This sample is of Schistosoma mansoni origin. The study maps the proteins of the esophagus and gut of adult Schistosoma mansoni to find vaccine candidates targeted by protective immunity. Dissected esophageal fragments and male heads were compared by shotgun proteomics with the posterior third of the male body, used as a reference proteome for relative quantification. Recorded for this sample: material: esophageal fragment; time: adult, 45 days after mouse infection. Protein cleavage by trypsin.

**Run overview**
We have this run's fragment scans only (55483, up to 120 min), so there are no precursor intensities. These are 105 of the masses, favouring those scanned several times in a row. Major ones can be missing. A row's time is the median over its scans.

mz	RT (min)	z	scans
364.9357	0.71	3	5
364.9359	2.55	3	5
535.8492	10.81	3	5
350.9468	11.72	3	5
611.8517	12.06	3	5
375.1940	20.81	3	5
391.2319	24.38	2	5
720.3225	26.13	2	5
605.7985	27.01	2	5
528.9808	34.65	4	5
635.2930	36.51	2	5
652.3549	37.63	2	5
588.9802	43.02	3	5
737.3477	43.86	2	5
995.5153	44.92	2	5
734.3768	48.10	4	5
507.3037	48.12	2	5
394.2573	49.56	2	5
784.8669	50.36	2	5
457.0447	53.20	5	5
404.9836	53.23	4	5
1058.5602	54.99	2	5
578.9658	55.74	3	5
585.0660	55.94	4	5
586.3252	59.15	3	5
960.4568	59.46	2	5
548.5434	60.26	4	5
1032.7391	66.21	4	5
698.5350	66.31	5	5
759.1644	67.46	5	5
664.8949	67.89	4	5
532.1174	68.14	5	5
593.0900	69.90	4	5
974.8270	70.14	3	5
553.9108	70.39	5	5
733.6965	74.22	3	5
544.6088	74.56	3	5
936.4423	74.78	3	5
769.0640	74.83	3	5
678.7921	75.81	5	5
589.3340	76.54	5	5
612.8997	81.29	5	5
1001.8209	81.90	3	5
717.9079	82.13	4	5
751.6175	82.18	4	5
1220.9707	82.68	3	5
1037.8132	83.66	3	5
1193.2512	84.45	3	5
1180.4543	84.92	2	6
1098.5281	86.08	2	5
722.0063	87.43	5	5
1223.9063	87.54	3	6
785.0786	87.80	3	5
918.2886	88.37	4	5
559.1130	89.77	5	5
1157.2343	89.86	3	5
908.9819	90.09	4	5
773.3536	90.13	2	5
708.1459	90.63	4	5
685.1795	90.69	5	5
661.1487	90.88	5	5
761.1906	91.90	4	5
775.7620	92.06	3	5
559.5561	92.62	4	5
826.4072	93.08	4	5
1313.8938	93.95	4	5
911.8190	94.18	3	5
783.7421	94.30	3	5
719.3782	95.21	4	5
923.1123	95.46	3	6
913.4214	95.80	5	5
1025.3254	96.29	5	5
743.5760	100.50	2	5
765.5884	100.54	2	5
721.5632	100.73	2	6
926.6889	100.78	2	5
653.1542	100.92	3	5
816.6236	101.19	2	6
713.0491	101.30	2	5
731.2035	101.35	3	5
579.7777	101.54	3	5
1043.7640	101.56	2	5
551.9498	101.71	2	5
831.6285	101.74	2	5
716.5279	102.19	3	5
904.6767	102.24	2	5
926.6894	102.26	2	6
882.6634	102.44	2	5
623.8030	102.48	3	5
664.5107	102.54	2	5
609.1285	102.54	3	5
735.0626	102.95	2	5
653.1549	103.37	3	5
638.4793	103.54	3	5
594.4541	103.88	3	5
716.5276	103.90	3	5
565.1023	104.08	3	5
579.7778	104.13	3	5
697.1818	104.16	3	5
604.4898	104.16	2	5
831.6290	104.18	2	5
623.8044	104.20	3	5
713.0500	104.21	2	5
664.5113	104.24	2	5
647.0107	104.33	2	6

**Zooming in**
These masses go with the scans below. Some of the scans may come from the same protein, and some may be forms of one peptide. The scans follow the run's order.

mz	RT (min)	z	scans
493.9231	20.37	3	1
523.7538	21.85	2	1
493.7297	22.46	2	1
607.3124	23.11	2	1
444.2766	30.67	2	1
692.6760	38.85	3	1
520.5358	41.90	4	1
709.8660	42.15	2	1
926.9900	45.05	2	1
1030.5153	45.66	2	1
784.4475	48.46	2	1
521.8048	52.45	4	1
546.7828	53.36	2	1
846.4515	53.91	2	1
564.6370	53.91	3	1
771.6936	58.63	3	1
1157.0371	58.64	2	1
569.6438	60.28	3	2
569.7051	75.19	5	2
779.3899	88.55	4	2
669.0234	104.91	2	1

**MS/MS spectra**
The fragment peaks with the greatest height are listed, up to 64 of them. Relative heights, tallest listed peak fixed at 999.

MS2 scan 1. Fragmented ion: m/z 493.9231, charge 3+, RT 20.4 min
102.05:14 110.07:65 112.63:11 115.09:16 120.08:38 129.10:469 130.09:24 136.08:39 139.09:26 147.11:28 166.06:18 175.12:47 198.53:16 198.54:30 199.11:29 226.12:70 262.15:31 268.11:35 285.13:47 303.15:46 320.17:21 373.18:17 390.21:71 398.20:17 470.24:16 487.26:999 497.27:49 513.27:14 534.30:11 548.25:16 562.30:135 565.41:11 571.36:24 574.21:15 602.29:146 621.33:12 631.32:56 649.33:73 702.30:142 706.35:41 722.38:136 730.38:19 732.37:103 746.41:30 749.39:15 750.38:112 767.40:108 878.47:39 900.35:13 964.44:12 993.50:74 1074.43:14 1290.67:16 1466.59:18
Candidates:
  YRLESTKDPQSR, probability 0.99
Protein: Cytochrome b-c1 complex subunit Rieske, mitochondrial (G4VNI0)
Peak assignments:
102.05 → imm E
136.08 → imm Y
175.12 → y(1)
226.12 → internal PQ
262.15 → y(2)
303.15 → b(2)-NH3
320.17 → b(2)
373.18 → y(3)-NH3
390.21 → y(3)
470.24 → y(4)-NH3
487.26 → y(4)
534.30 → a(4)
562.30 → b(4)
602.29 → y(5)
621.33 → a(5)
631.32 → b(5)-H2O
649.33 → b(5)
722.38 → a(6)
730.38 → y(6)
732.37 → b(6)-H2O
750.38 → b(6)
878.47 → b(7)
993.50 → b(8)

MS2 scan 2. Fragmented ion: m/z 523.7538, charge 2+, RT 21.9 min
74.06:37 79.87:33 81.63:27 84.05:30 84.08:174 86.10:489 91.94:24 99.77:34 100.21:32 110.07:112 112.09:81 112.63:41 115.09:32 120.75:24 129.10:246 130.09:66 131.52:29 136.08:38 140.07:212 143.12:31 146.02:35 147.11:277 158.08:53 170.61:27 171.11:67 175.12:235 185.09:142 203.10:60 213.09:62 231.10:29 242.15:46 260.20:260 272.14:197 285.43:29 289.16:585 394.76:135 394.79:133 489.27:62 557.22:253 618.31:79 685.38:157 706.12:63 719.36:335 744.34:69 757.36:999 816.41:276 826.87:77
Candidates:
  ETPTENDIK, probability 0.99
Protein: Large ribosomal subunit protein P2 (G4VFI4)
Peak assignments:
74.06 → imm T
84.05 → imm E-H2O
84.08 → imm K-NH3
86.10 → imm L/I
129.10 → y(1)-H2O
130.09 → y(1)-NH3
147.11 → y(1)
203.10 → a(2)
213.09 → b(2)-H2O
231.10 → b(2)
260.20 → y(2)
489.27 → y(4)
557.22 → internal PTEND
618.31 → y(5)
719.36 → y(6)
816.41 → y(7)

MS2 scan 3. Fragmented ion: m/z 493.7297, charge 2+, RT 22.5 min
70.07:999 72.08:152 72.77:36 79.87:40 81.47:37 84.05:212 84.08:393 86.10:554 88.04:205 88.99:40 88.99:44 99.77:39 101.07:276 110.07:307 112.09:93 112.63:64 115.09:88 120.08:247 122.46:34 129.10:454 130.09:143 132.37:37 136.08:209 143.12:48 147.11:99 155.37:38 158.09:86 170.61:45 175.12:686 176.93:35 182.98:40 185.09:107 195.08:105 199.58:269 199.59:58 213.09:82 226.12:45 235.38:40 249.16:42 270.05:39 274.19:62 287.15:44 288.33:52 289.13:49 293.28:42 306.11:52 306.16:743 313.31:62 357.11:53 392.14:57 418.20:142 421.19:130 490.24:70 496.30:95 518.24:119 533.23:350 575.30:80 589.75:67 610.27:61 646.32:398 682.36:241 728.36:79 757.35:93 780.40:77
Candidates:
  DPQLDQDR, probability 0.98
Protein: Cytochrome b-c1 complex subunit Rieske, mitochondrial (G4VNI0)
Peak assignments:
70.07 → imm P
84.05 → imm Q-NH3
86.10 → imm L/I
88.04 → a(1)
101.07 → imm Q
112.09 → imm R-NH3
158.09 → y(1)-NH3
175.12 → y(1)
185.09 → a(2)
195.08 → b(2)-H2O
213.09 → b(2)
418.20 → y(3)
533.23 → y(4)
646.32 → y(5)
757.35 → y(6)-NH3

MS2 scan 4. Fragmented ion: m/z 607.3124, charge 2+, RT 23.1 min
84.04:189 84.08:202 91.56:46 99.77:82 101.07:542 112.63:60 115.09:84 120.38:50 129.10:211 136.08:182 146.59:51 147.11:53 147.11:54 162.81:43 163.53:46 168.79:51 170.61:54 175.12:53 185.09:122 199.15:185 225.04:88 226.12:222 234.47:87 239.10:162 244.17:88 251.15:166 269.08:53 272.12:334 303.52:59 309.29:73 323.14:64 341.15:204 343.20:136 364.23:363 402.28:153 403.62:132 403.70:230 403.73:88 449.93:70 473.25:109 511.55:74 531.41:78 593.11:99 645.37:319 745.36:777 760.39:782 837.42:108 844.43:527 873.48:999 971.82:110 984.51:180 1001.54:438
Against scan 3, the neutral mass is about 227.17 Da heavier. Shifted by that mass: scan 3's y(1) to 402.28 (y(3) here), y(3) to 645.37 (y(5) here), y(4) to 760.39 (y(6) here), y(5) to 873.48 (y(7) here).
Candidates:
  DPQLDQDRVK, probability 0.99
Protein: Cytochrome b-c1 complex subunit Rieske, mitochondrial (G4VNI0)
Peak assignments:
84.04 → imm Q-NH3
84.08 → imm K-NH3
101.07 → imm Q
129.10 → y(1)-H2O
147.11 → y(1)
185.09 → a(2)
323.14 → b(3)-H2O
341.15 → b(3)
402.28 → y(3)
645.37 → y(5)
760.39 → y(6)
873.48 → y(7)
984.51 → y(8)-NH3
1001.54 → y(8)

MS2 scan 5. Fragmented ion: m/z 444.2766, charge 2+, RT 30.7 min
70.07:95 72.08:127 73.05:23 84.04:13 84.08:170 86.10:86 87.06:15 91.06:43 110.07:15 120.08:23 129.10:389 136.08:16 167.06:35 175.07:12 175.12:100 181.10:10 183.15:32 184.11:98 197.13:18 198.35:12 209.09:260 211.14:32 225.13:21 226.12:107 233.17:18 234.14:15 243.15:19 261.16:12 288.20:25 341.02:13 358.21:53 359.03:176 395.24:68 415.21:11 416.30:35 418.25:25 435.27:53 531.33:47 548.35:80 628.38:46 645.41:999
Candidates:
  NKPLFIR, probability 0.90
Protein: Cytochrome b-c1 complex subunit Rieske, mitochondrial (G4VNI0)
Peak assignments:
70.07 → imm P
84.08 → imm K-NH3
86.10 → imm L/I
87.06 → a(1)
120.08 → imm F
175.12 → y(1)
183.15 → internal PL-CO
211.14 → internal PL
225.13 → b(2)-H2O
226.12 → b(2)-NH3
233.17 → internal LF-CO
243.15 → b(2)
261.16 → internal LF
288.20 → y(2)
358.21 → internal PLF
418.25 → y(3)-NH3
435.27 → y(3)
531.33 → y(4)-NH3
548.35 → y(4)
628.38 → y(5)-NH3
645.41 → y(5)

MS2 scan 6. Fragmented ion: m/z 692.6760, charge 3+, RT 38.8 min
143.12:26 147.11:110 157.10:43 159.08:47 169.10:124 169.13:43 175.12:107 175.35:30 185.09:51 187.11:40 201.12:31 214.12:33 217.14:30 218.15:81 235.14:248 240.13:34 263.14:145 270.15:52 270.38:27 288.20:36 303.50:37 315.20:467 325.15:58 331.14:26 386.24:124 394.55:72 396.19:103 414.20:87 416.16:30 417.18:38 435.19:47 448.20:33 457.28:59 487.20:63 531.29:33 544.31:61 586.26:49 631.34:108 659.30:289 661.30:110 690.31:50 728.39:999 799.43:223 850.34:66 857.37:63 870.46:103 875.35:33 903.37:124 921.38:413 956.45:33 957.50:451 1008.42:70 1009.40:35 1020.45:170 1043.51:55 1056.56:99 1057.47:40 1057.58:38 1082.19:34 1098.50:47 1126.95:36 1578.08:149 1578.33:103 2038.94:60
Candidates:
  LSSM(ox)PSAC(cam)AVVSAAPSSAAPAK, probability 0.99
Protein: Large ribosomal subunit protein P2 (G4VFI4)
Peak assignments:
147.11 → y(1)
157.10 → internal PS-CO
159.08 → internal SA
169.10 → internal AP
185.09 → internal PS
187.11 → internal VS
201.12 → b(2)
218.15 → y(2)
240.13 → internal AAP
270.15 → b(3)-H2O
315.20 → y(3)
331.14 → internal C(cam)AV
386.24 → y(4)
414.20 → internal PSSAA
416.16 → internal PSAC(cam)
417.18 → b(4)-H2O
435.19 → b(4)
457.28 → y(5)
487.20 → internal PSAC(cam)A
544.31 → y(6)
586.26 → internal PSAC(cam)AV
631.34 → y(7)
690.31 → b(7)
728.39 → y(8)
799.43 → y(9)
850.34 → b(8)
870.46 → y(10)
903.37 → b(9)-H2O
921.38 → b(9)
956.45 → b(10)-CH4SO
957.50 → y(11)
1020.45 → b(10)
1056.56 → y(12)

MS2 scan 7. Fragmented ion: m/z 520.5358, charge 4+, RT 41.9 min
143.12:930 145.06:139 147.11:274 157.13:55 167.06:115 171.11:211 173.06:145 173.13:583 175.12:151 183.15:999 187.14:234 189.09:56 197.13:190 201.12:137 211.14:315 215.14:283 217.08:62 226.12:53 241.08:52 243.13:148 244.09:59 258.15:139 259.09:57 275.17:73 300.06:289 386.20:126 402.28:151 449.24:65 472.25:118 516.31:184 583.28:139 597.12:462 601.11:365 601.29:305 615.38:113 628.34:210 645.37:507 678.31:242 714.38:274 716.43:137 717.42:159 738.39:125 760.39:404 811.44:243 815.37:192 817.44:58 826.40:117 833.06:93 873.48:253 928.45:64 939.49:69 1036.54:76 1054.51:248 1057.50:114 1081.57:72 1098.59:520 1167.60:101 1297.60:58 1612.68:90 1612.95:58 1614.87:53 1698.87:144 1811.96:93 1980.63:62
Against scan 4, this peptide measures about 865.50 Da heavier. Shared peaks include that scan's y(1), y(3), y(5), y(6) and y(7).
Candidates:
  AVPLESLRDPQLDQDRVK, probability 0.99
Protein: Cytochrome b-c1 complex subunit Rieske, mitochondrial (G4VNI0)
Peak assignments:
143.12 → a(2)
147.11 → y(1)
171.11 → b(2)
402.28 → y(3)
472.25 → internal SLRD
628.34 → y(5)-NH3
645.37 → y(5)
760.39 → y(6)
873.48 → y(7)
1081.57 → y(9)-NH3
1098.59 → y(9)
1698.87 → y(14)
1811.96 → y(15)

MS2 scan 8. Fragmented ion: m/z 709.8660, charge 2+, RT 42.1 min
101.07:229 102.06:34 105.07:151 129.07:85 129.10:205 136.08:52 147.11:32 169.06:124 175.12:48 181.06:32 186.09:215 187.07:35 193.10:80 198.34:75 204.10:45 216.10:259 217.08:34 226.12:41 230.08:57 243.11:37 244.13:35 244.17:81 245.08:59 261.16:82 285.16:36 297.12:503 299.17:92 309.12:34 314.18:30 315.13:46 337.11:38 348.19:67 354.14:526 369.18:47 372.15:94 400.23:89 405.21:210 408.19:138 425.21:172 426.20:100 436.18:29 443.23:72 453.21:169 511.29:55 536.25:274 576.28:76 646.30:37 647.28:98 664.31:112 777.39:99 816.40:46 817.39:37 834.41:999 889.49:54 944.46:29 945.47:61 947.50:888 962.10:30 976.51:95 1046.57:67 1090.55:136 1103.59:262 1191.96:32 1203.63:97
Candidates:
  EGQGVIGLQMGSNK via the M+1 peak, probability 0.90
Protein: Calponin (G4LUS0)
Peak assignments:
101.07 → imm Q
102.06 → a(1)
129.10 → y(1)-H2O
147.11 → y(1)
169.06 → b(2)-H2O
186.09 → internal GQ
187.07 → b(2)
243.11 → internal GQG
244.13 → y(2)-NH3
261.16 → y(2)
285.16 → internal QGV
297.12 → b(3)-H2O
299.17 → internal GLQ
315.13 → b(3)
348.19 → y(3)
354.14 → b(4)-H2O
372.15 → b(4)
405.21 → y(4)
453.21 → b(5)-H2O
536.25 → y(5)
646.30 → y(6)-H2O
647.28 → y(6)-NH3
664.31 → y(6)
777.39 → y(7)
816.40 → y(8)-H2O
817.39 → y(8)-NH3
834.41 → y(8)
947.50 → y(9)
1046.57 → y(10)
1103.59 → y(11)

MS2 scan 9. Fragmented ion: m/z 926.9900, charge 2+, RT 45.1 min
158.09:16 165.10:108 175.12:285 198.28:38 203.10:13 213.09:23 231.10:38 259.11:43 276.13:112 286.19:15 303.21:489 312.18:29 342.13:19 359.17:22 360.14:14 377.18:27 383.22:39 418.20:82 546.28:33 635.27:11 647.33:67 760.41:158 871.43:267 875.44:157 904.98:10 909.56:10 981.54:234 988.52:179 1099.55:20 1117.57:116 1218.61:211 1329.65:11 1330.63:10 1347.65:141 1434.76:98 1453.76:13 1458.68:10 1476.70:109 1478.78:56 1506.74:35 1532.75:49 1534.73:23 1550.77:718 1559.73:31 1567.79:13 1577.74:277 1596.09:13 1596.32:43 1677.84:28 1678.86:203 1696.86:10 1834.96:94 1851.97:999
Candidates:
  AVPLESLRDPQLDQDR via the M+1 peak, probability 0.45
Protein: Cytochrome b-c1 complex subunit Rieske, mitochondrial (G4VNI0), if the peptide is right
Peak assignments:
158.09 → y(1)-NH3
175.12 → y(1)
418.20 → y(3)
871.43 → y(7)
981.54 → b(9)
1434.76 → b(13)
1677.84 → b(15)
1851.97 → prec

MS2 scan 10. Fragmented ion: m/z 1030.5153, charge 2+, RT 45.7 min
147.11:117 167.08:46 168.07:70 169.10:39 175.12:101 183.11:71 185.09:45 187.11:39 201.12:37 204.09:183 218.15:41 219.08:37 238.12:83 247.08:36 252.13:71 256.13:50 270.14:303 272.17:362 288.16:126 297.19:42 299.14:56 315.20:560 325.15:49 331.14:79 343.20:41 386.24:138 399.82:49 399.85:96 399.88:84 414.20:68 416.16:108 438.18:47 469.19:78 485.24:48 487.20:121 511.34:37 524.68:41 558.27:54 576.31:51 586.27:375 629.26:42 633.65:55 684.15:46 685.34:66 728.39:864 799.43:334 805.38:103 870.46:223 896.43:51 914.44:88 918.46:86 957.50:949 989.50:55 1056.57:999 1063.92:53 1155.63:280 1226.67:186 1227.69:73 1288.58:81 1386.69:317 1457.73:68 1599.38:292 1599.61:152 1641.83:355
Compared with scan 6, this peptide measures about 15.99 Da lighter. Shared peaks include that scan's y(2), y(3), y(4), y(8), y(9), y(10), y(11) and y(12).
Candidates:
  LSSMPSAC(cam)AVVSAAPSSAAPAK, probability 0.99
Protein: Large ribosomal subunit protein P2 (G4VFI4)
Peak assignments:
147.11 → y(1)
167.08 → internal PS-H2O
169.10 → internal AP
183.11 → b(2)-H2O
185.09 → internal PS
187.11 → internal VS
201.12 → b(2)
218.15 → y(2)
219.08 → internal SM
238.12 → internal PSA-H2O
256.13 → internal PSA
270.14 → b(3)-H2O
288.16 → b(3)
297.19 → y(3)-H2O
315.20 → y(3)
331.14 → internal C(cam)AV
386.24 → y(4)
414.20 → internal PSSAA
416.16 → internal PSAC(cam)
487.20 → internal PSAC(cam)A
586.27 → internal PSAC(cam)AV
685.34 → y(15)-NH3^2
728.39 → y(8)
799.43 → y(9)
870.46 → y(10)
957.50 → y(11)
1056.57 → y(12)
1155.63 → y(13)
1226.67 → y(14)
1386.69 → y(15)
1457.73 → y(16)
1641.83 → y(18)

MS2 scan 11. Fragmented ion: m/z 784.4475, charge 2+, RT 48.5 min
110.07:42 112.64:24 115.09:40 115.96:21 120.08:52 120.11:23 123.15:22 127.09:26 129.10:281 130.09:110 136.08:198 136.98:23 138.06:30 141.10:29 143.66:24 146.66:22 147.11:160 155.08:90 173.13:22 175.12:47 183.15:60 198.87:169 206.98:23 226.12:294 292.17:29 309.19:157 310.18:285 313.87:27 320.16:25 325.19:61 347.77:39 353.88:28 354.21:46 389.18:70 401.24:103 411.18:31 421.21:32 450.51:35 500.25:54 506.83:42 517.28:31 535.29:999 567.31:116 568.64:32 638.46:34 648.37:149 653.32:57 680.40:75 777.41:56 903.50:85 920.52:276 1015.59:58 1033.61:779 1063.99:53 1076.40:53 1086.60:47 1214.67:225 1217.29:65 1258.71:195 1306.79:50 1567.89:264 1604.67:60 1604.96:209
Candidates:
  KGPAPLNLEIPQYK, probability 0.90
Protein: Cytochrome b-c1 complex subunit Rieske, mitochondrial (G4VNI0)
Peak assignments:
127.09 → internal GP-CO
129.10 → y(1)-H2O
130.09 → y(1)-NH3
136.08 → imm Y
147.11 → y(1)
155.08 → internal GP
226.12 → internal PQ
292.17 → y(2)-H2O
310.18 → y(2)
325.19 → internal PLN
354.21 → b(4)
389.18 → internal PQY
421.21 → y(3)-NH3
517.28 → y(4)-H2O
535.29 → y(4)
567.31 → internal PLNLE
648.37 → y(5)
680.40 → internal PLNLEI
777.41 → y(6)
903.50 → b(9)-NH3
920.52 → b(9)
1015.59 → b(10)-H2O
1033.61 → b(10)
1214.67 → y(10)
1258.71 → b(12)
1567.89 → prec

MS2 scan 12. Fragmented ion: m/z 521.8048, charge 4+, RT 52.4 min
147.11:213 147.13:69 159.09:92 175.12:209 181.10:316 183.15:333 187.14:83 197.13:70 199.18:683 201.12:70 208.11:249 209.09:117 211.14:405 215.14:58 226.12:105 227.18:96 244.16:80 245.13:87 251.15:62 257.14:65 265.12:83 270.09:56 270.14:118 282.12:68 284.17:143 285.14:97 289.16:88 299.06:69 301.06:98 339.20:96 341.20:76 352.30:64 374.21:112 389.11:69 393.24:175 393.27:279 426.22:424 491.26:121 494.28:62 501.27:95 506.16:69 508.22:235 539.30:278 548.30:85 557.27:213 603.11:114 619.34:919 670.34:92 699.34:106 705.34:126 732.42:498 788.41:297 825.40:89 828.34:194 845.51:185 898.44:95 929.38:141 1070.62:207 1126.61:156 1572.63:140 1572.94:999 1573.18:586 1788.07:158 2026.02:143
Candidates:
  LLSSLSGKDIPQLIAEGSKK, probability 0.90
Protein: Large ribosomal subunit protein P2 (G4VFI4)
Peak assignments:
147.11 → y(1)
199.18 → a(2)
227.18 → b(2)
339.20 → internal IPQ
548.30 → y(5)
619.34 → y(6)
732.42 → y(7)
845.51 → y(8)
1070.62 → y(10)

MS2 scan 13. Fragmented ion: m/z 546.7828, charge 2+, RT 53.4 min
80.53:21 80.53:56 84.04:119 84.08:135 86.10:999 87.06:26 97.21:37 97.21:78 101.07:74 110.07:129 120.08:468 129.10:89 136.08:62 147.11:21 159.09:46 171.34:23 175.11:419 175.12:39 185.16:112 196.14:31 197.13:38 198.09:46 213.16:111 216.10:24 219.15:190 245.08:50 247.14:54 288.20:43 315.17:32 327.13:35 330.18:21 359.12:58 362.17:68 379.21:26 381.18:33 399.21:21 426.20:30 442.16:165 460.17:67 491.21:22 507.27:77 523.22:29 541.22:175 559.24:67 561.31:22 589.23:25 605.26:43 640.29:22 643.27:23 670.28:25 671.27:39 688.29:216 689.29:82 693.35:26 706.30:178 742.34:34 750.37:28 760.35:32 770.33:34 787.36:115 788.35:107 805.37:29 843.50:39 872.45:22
Candidates:
  FVDENTVIVG, probability 0.99
Protein: Cytochrome b-c1 complex subunit Rieske, mitochondrial (G4VNI0)
Peak assignments:
84.04 → imm E-H2O
86.10 → imm L/I
87.06 → imm N
120.08 → imm F
175.11 → y(2)
185.16 → internal VI-CO
198.09 → internal NT-H2O
213.16 → internal VI
216.10 → internal NT
219.15 → a(2)
245.08 → internal DE
247.14 → b(2)
315.17 → internal NTV
359.12 → internal DEN
362.17 → b(3)
460.17 → internal DENT
491.21 → b(4)
605.26 → b(5)
688.29 → b(6)-H2O
706.30 → b(6)
787.36 → b(7)-H2O
788.35 → b(7)-NH3
805.37 → b(7)

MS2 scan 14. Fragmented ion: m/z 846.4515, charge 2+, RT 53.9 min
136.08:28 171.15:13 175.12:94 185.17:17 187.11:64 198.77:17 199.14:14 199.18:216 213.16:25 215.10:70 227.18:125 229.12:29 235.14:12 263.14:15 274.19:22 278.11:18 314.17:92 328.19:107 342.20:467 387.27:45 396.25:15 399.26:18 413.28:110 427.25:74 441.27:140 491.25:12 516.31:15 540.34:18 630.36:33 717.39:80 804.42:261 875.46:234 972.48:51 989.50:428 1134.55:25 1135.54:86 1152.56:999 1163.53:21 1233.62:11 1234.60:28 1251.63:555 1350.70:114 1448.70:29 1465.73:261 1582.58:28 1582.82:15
Candidates:
  IIDVVYNASSNELVR, probability 0.99
Protein: 40S ribosomal protein S8 (A0A5K4FBY9)
Peak assignments:
136.08 → imm Y
171.15 → internal VV-CO
175.12 → y(1)
185.17 → internal LV-CO
187.11 → internal DV-CO
199.14 → internal VV
199.18 → a(2)
213.16 → internal LV
215.10 → internal DV
227.18 → b(2)
229.12 → internal ID
235.14 → internal VY-CO
263.14 → internal VY
274.19 → y(2)
278.11 → internal YN
314.17 → internal DVV
328.19 → internal IDV
342.20 → b(3)
387.27 → y(3)
413.28 → a(4)
427.25 → internal IDVV
441.27 → b(4)
516.31 → y(4)
540.34 → b(5)
630.36 → y(5)
717.39 → y(6)
804.42 → y(7)
875.46 → y(8)
972.48 → y(9)-NH3
989.50 → y(9)
1134.55 → y(10)-H2O
1135.54 → y(10)-NH3
1152.56 → y(10)
1233.62 → y(11)-H2O
1234.60 → y(11)-NH3
1251.63 → y(11)
1350.70 → y(12)
1448.70 → y(13)-NH3
1465.73 → y(13)

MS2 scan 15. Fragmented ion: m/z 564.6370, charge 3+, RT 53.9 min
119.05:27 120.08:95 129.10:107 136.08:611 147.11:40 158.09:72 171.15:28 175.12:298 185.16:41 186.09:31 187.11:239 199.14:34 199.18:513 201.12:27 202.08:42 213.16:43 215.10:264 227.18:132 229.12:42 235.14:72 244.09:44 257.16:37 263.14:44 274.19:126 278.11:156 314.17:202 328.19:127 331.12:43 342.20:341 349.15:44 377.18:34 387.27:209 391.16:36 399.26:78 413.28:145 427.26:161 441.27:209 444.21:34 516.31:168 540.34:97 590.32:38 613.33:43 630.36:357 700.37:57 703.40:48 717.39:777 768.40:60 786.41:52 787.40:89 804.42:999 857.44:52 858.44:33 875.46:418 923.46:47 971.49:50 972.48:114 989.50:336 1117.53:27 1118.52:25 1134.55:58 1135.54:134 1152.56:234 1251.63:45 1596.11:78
The same neutral mass as scan 14, at another charge and at about the same time. Shared peaks include that scan's y(4), y(5), y(6), y(7), y(8), y(9), y(10) and y(11).
Candidates:
  IIDVVYNASSNELVR, probability 0.99
Protein: 40S ribosomal protein S8 (A0A5K4FBY9)
Peak assignments:
136.08 → imm Y
158.09 → y(1)-NH3
171.15 → internal VV-CO
175.12 → y(1)
185.16 → internal LV-CO
186.09 → internal NA
187.11 → internal DV-CO
199.14 → internal VV
199.18 → a(2)
201.12 → internal ID-CO
202.08 → internal SN
213.16 → internal LV
215.10 → internal DV
227.18 → b(2)
229.12 → internal ID
235.14 → internal VY-CO
244.09 → internal NE
257.16 → y(2)-NH3
263.14 → internal VY
274.19 → y(2)
278.11 → internal YN
314.17 → internal DVV
328.19 → internal IDV
331.12 → internal SNE
342.20 → b(3)
349.15 → internal YNA
377.18 → internal VYN
387.27 → y(3)
413.28 → a(4)
427.26 → internal IDVV
441.27 → b(4)
444.21 → internal SNEL
516.31 → y(4)
540.34 → b(5)
613.33 → y(5)-NH3
630.36 → y(5)
700.37 → y(6)-NH3
703.40 → b(6)
717.39 → y(6)
786.41 → y(7)-H2O
787.40 → y(7)-NH3
804.42 → y(7)
857.44 → y(8)-H2O
858.44 → y(8)-NH3
875.46 → y(8)
971.49 → y(9)-H2O
972.48 → y(9)-NH3
989.50 → y(9)
1134.55 → y(10)-H2O
1135.54 → y(10)-NH3
1152.56 → y(10)
1251.63 → y(11)

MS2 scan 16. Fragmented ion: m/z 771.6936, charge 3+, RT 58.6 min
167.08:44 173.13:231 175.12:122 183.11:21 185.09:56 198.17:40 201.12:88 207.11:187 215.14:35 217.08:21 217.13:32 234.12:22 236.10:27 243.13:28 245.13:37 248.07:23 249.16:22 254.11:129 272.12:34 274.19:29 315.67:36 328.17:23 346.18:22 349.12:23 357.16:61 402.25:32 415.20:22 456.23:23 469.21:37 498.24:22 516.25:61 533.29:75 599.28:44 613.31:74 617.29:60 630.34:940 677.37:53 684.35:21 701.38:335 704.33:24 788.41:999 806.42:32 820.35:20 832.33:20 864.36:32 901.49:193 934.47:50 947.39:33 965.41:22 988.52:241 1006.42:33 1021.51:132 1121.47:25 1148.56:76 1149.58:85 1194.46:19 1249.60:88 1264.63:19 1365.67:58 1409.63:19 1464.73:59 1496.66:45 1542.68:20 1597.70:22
Candidates:
  SLPSSPFTSC(cam)TC(cam)SLSAPMQVR, probability 0.99
Protein: Cytochrome b-c1 complex subunit Rieske, mitochondrial (G4VNI0)
Peak assignments:
167.08 → internal PS-H2O
173.13 → a(2)
175.12 → y(1)
183.11 → b(2)-H2O
185.09 → internal PS
201.12 → b(2)
217.13 → internal PF-CO
245.13 → internal PF
248.07 → internal SC(cam)
254.11 → internal PSS-H2O
272.12 → internal PSS
274.19 → y(2)
315.67 → y(5)^2
328.17 → internal PFT-H2O
346.18 → internal PFT
349.12 → internal TSC(cam)
357.16 → internal PMQ
402.25 → y(3)
456.23 → internal PMQV
516.25 → internal PSSPF
533.29 → y(4)
613.31 → y(5)-NH3
617.29 → internal PSSPFT
630.34 → y(5)
684.35 → y(6)-NH3
701.38 → y(6)
788.41 → y(7)
901.49 → y(8)
988.52 → y(9)
1148.56 → y(10)
1249.60 → y(11)
1409.63 → y(12)
1496.66 → y(13)
1597.70 → y(14)
Apparently also in the isolation window: SFGTTLEIVTDKSQEGAQFVR, 3+, precursor 771.73. Ions: y(6) 677.37, y(7) 806.42, y(8) 934.47, y(9) 1021.51, y(11) 1264.63, y(12) 1365.67, y(13) 1464.73

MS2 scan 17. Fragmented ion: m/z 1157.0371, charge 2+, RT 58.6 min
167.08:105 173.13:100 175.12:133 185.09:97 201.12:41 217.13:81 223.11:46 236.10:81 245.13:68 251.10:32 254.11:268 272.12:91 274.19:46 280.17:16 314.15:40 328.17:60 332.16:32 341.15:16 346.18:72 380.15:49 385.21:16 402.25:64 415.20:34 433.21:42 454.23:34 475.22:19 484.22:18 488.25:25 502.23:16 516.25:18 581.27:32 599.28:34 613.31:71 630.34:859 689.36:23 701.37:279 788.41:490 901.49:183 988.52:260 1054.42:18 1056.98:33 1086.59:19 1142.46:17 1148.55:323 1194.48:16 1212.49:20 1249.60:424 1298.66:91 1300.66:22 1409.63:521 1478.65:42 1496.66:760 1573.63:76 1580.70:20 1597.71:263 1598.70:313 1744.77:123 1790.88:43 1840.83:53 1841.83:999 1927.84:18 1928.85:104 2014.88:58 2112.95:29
The same neutral mass as scan 16, in a different charge state and at about the same time. Shared peaks include that scan's y(7), y(8), y(9), y(10), y(11), y(12), y(13) and y(14).
Candidates:
  SLPSSPFTSC(cam)TC(cam)SLSAPMQVR, probability 0.99
Protein: Cytochrome b-c1 complex subunit Rieske, mitochondrial (G4VNI0)
Peak assignments:
173.13 → a(2)
175.12 → y(1)
185.09 → internal PS
201.12 → b(2)
217.13 → internal PF-CO
245.13 → internal PF
254.11 → internal PSS-H2O
272.12 → internal PSS
274.19 → y(2)
280.17 → b(3)-H2O
314.15 → internal SPF-H2O
328.17 → internal PFT-H2O
332.16 → internal SPF
346.18 → internal PFT
385.21 → b(4)
402.25 → y(3)
433.21 → internal SPFT
454.23 → b(5)-H2O
516.25 → internal PSSPF
613.31 → y(5)-NH3
630.34 → y(5)
701.37 → y(6)
788.41 → y(7)
901.49 → y(8)
988.52 → y(9)
1056.98 → y(19)^2
1148.55 → y(10)
1249.60 → y(11)
1409.63 → y(12)
1478.65 → y(13)-H2O
1496.66 → y(13)
1597.71 → y(14)
1598.70 → y(14) isotope
1744.77 → y(15)
1841.83 → y(16)
1928.85 → y(17)
2112.95 → y(19)

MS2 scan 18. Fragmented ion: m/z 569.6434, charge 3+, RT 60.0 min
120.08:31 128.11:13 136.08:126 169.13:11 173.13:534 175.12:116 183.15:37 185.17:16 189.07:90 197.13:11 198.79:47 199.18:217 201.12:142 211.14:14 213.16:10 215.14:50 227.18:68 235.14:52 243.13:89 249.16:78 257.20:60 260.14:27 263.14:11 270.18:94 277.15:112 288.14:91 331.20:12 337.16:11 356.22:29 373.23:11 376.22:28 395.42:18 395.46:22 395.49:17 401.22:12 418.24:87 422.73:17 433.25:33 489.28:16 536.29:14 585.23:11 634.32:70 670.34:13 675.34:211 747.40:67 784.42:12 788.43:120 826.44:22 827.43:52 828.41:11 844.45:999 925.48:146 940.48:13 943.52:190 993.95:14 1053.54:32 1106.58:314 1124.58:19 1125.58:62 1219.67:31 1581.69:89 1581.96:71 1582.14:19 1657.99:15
Candidates:
  SLMGVIYVPLTDKDR, probability 0.99
Protein: Protein-L-isoaspartate O-methyltransferase (A0A3Q0KGC9)
Peak assignments:
136.08 → imm Y
169.13 → internal VP-CO
173.13 → a(2)
175.12 → y(1)
183.15 → internal PL-CO
185.17 → internal VI-CO
189.07 → internal MG
197.13 → internal VP
201.12 → b(2)
211.14 → internal PL
213.16 → internal VI
215.14 → internal LT
235.14 → internal YV-CO
249.16 → internal IY-CO
263.14 → internal YV
270.18 → internal GVI
277.15 → internal IY
288.14 → internal MGV
376.22 → internal VIY
401.22 → internal LMGV
418.24 → y(3)
422.73 → y(7)^2
433.25 → internal GVIY
634.32 → y(5)
670.34 → internal PLTDKD
747.40 → y(6)
826.44 → y(7)-H2O
827.43 → y(7)-NH3
844.45 → y(7)
943.52 → y(8)
1106.58 → y(9)
1219.67 → y(10)
Apparently also in the isolation window: LILEIAQHLGENTVR, 3+, precursor 569.32. Ions: b(2) 227.18, y(4) 489.28, y(6) 675.34, y(7) 788.43, y(8) 925.48, y(9) 1053.54, y(10) 1124.58

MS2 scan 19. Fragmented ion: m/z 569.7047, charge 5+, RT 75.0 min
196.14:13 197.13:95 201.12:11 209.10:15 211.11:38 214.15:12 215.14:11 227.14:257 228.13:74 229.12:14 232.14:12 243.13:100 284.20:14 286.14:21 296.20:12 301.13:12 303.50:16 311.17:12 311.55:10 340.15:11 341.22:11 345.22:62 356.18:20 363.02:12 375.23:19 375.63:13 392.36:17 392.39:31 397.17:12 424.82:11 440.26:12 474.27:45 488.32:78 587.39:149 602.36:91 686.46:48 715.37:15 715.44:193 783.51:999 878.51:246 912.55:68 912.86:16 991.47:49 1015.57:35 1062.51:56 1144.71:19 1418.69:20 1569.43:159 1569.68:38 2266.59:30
Candidates:
  AIVQIDGAPFRQWFEAHYLKELGR, probability 0.90
Protein: 40S ribosomal protein S8 (A0A5K4FBY9)
Peak assignments:
232.14 → y(2)
284.20 → b(3)
286.14 → internal IDG
341.22 → internal IVQ
345.22 → y(3)
474.27 → y(4)
602.36 → y(5)
715.44 → y(6)
878.51 → y(7)
1015.57 → y(8)

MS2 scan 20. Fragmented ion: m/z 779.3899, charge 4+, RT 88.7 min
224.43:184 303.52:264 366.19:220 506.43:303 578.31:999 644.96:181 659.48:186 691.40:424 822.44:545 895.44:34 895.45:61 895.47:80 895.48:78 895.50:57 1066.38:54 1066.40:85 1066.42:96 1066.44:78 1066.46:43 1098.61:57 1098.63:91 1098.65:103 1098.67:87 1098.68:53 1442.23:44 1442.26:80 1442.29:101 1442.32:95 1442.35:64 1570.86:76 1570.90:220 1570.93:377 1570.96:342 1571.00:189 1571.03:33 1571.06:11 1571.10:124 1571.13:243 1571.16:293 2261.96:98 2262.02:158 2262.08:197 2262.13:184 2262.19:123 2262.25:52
Candidates:
  AADTEIQRKIFSYTMM(ox)FATAMIATTSAK, probability 0.30
  AADTEIQRKIFSYTM(ox)MFATAMIATTSAK, probability 0.25
These differ only in where the modification sits.
Protein: Cytochrome b-c1 complex subunit Rieske, mitochondrial (G4VNI0), if the peptide is right
Peak assignments, taking the likeliest candidate:
578.31 → y(6)
691.40 → y(7)
822.44 → y(8)

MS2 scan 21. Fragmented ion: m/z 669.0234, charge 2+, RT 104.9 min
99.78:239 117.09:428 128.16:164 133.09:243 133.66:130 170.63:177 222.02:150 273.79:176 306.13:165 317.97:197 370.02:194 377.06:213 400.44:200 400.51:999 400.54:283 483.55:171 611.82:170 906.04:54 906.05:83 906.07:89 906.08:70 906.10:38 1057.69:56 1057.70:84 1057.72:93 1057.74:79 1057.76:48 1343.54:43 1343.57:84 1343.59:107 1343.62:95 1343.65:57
Candidates: unassigned

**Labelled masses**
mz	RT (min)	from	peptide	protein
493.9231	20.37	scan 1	YRLESTKDPQSR	Cytochrome b-c1 complex subunit Rieske, mitochondrial (G4VNI0)
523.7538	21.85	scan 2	ETPTENDIK	Large ribosomal subunit protein P2 (G4VFI4)
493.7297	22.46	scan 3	DPQLDQDR	Cytochrome b-c1 complex subunit Rieske, mitochondrial (G4VNI0)
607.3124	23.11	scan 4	DPQLDQDRVK	Cytochrome b-c1 complex subunit Rieske, mitochondrial (G4VNI0)
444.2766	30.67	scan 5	NKPLFIR	Cytochrome b-c1 complex subunit Rieske, mitochondrial (G4VNI0)
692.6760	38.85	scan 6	LSSM(ox)PSAC(cam)AVVSAAPSSAAPAK	Large ribosomal subunit protein P2 (G4VFI4)
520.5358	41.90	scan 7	AVPLESLRDPQLDQDRVK	Cytochrome b-c1 complex subunit Rieske, mitochondrial (G4VNI0)
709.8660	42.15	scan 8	EGQGVIGLQMGSNK via the M+1 peak	Calponin (G4LUS0)
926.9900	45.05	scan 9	AVPLESLRDPQLDQDR via the M+1 peak (only a guess)	Cytochrome b-c1 complex subunit Rieske, mitochondrial (G4VNI0), if the peptide is right
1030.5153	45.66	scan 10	LSSMPSAC(cam)AVVSAAPSSAAPAK	Large ribosomal subunit protein P2 (G4VFI4)
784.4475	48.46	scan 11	KGPAPLNLEIPQYK	Cytochrome b-c1 complex subunit Rieske, mitochondrial (G4VNI0)
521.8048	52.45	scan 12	LLSSLSGKDIPQLIAEGSKK	Large ribosomal subunit protein P2 (G4VFI4)
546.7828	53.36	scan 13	FVDENTVIVG	Cytochrome b-c1 complex subunit Rieske, mitochondrial (G4VNI0)
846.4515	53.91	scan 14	IIDVVYNASSNELVR	40S ribosomal protein S8 (A0A5K4FBY9)
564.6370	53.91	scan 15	IIDVVYNASSNELVR	40S ribosomal protein S8 (A0A5K4FBY9)
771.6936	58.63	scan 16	SLPSSPFTSC(cam)TC(cam)SLSAPMQVR	Cytochrome b-c1 complex subunit Rieske, mitochondrial (G4VNI0)
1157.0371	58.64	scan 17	SLPSSPFTSC(cam)TC(cam)SLSAPMQVR	Cytochrome b-c1 complex subunit Rieske, mitochondrial (G4VNI0)
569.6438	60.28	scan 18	SLMGVIYVPLTDKDR	Protein-L-isoaspartate O-methyltransferase (A0A3Q0KGC9)
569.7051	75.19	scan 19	AIVQIDGAPFRQWFEAHYLKELGR	40S ribosomal protein S8 (A0A5K4FBY9)
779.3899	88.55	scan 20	AADTEIQRKIFSYTMM(ox)FATAMIATTSAK (only a guess)	Cytochrome b-c1 complex subunit Rieske, mitochondrial (G4VNI0), if the peptide is right
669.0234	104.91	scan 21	unknown	-

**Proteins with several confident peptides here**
- Scans 1, 3, 4, 5, 7, 11, 13, 16 and 17: 8 peptides of Cytochrome b-c1 complex subunit Rieske, mitochondrial (G4VNI0). These scans cover residues 51-71, 86-97, 166-172, 184-201 and 247-270 of its 270 residues. Scans 9 and 20 may belong here too.
- Scans 2, 6, 10 and 12: 3 peptides of Large ribosomal subunit protein P2 (G4VFI4). These scans cover residues 16-24 and 42-83 of its 114 residues.
- Scans 14, 15 and 19: 2 peptides of 40S ribosomal protein S8 (A0A5K4FBY9). These scans cover residues 21-35 and 43-66 of its 123 residues.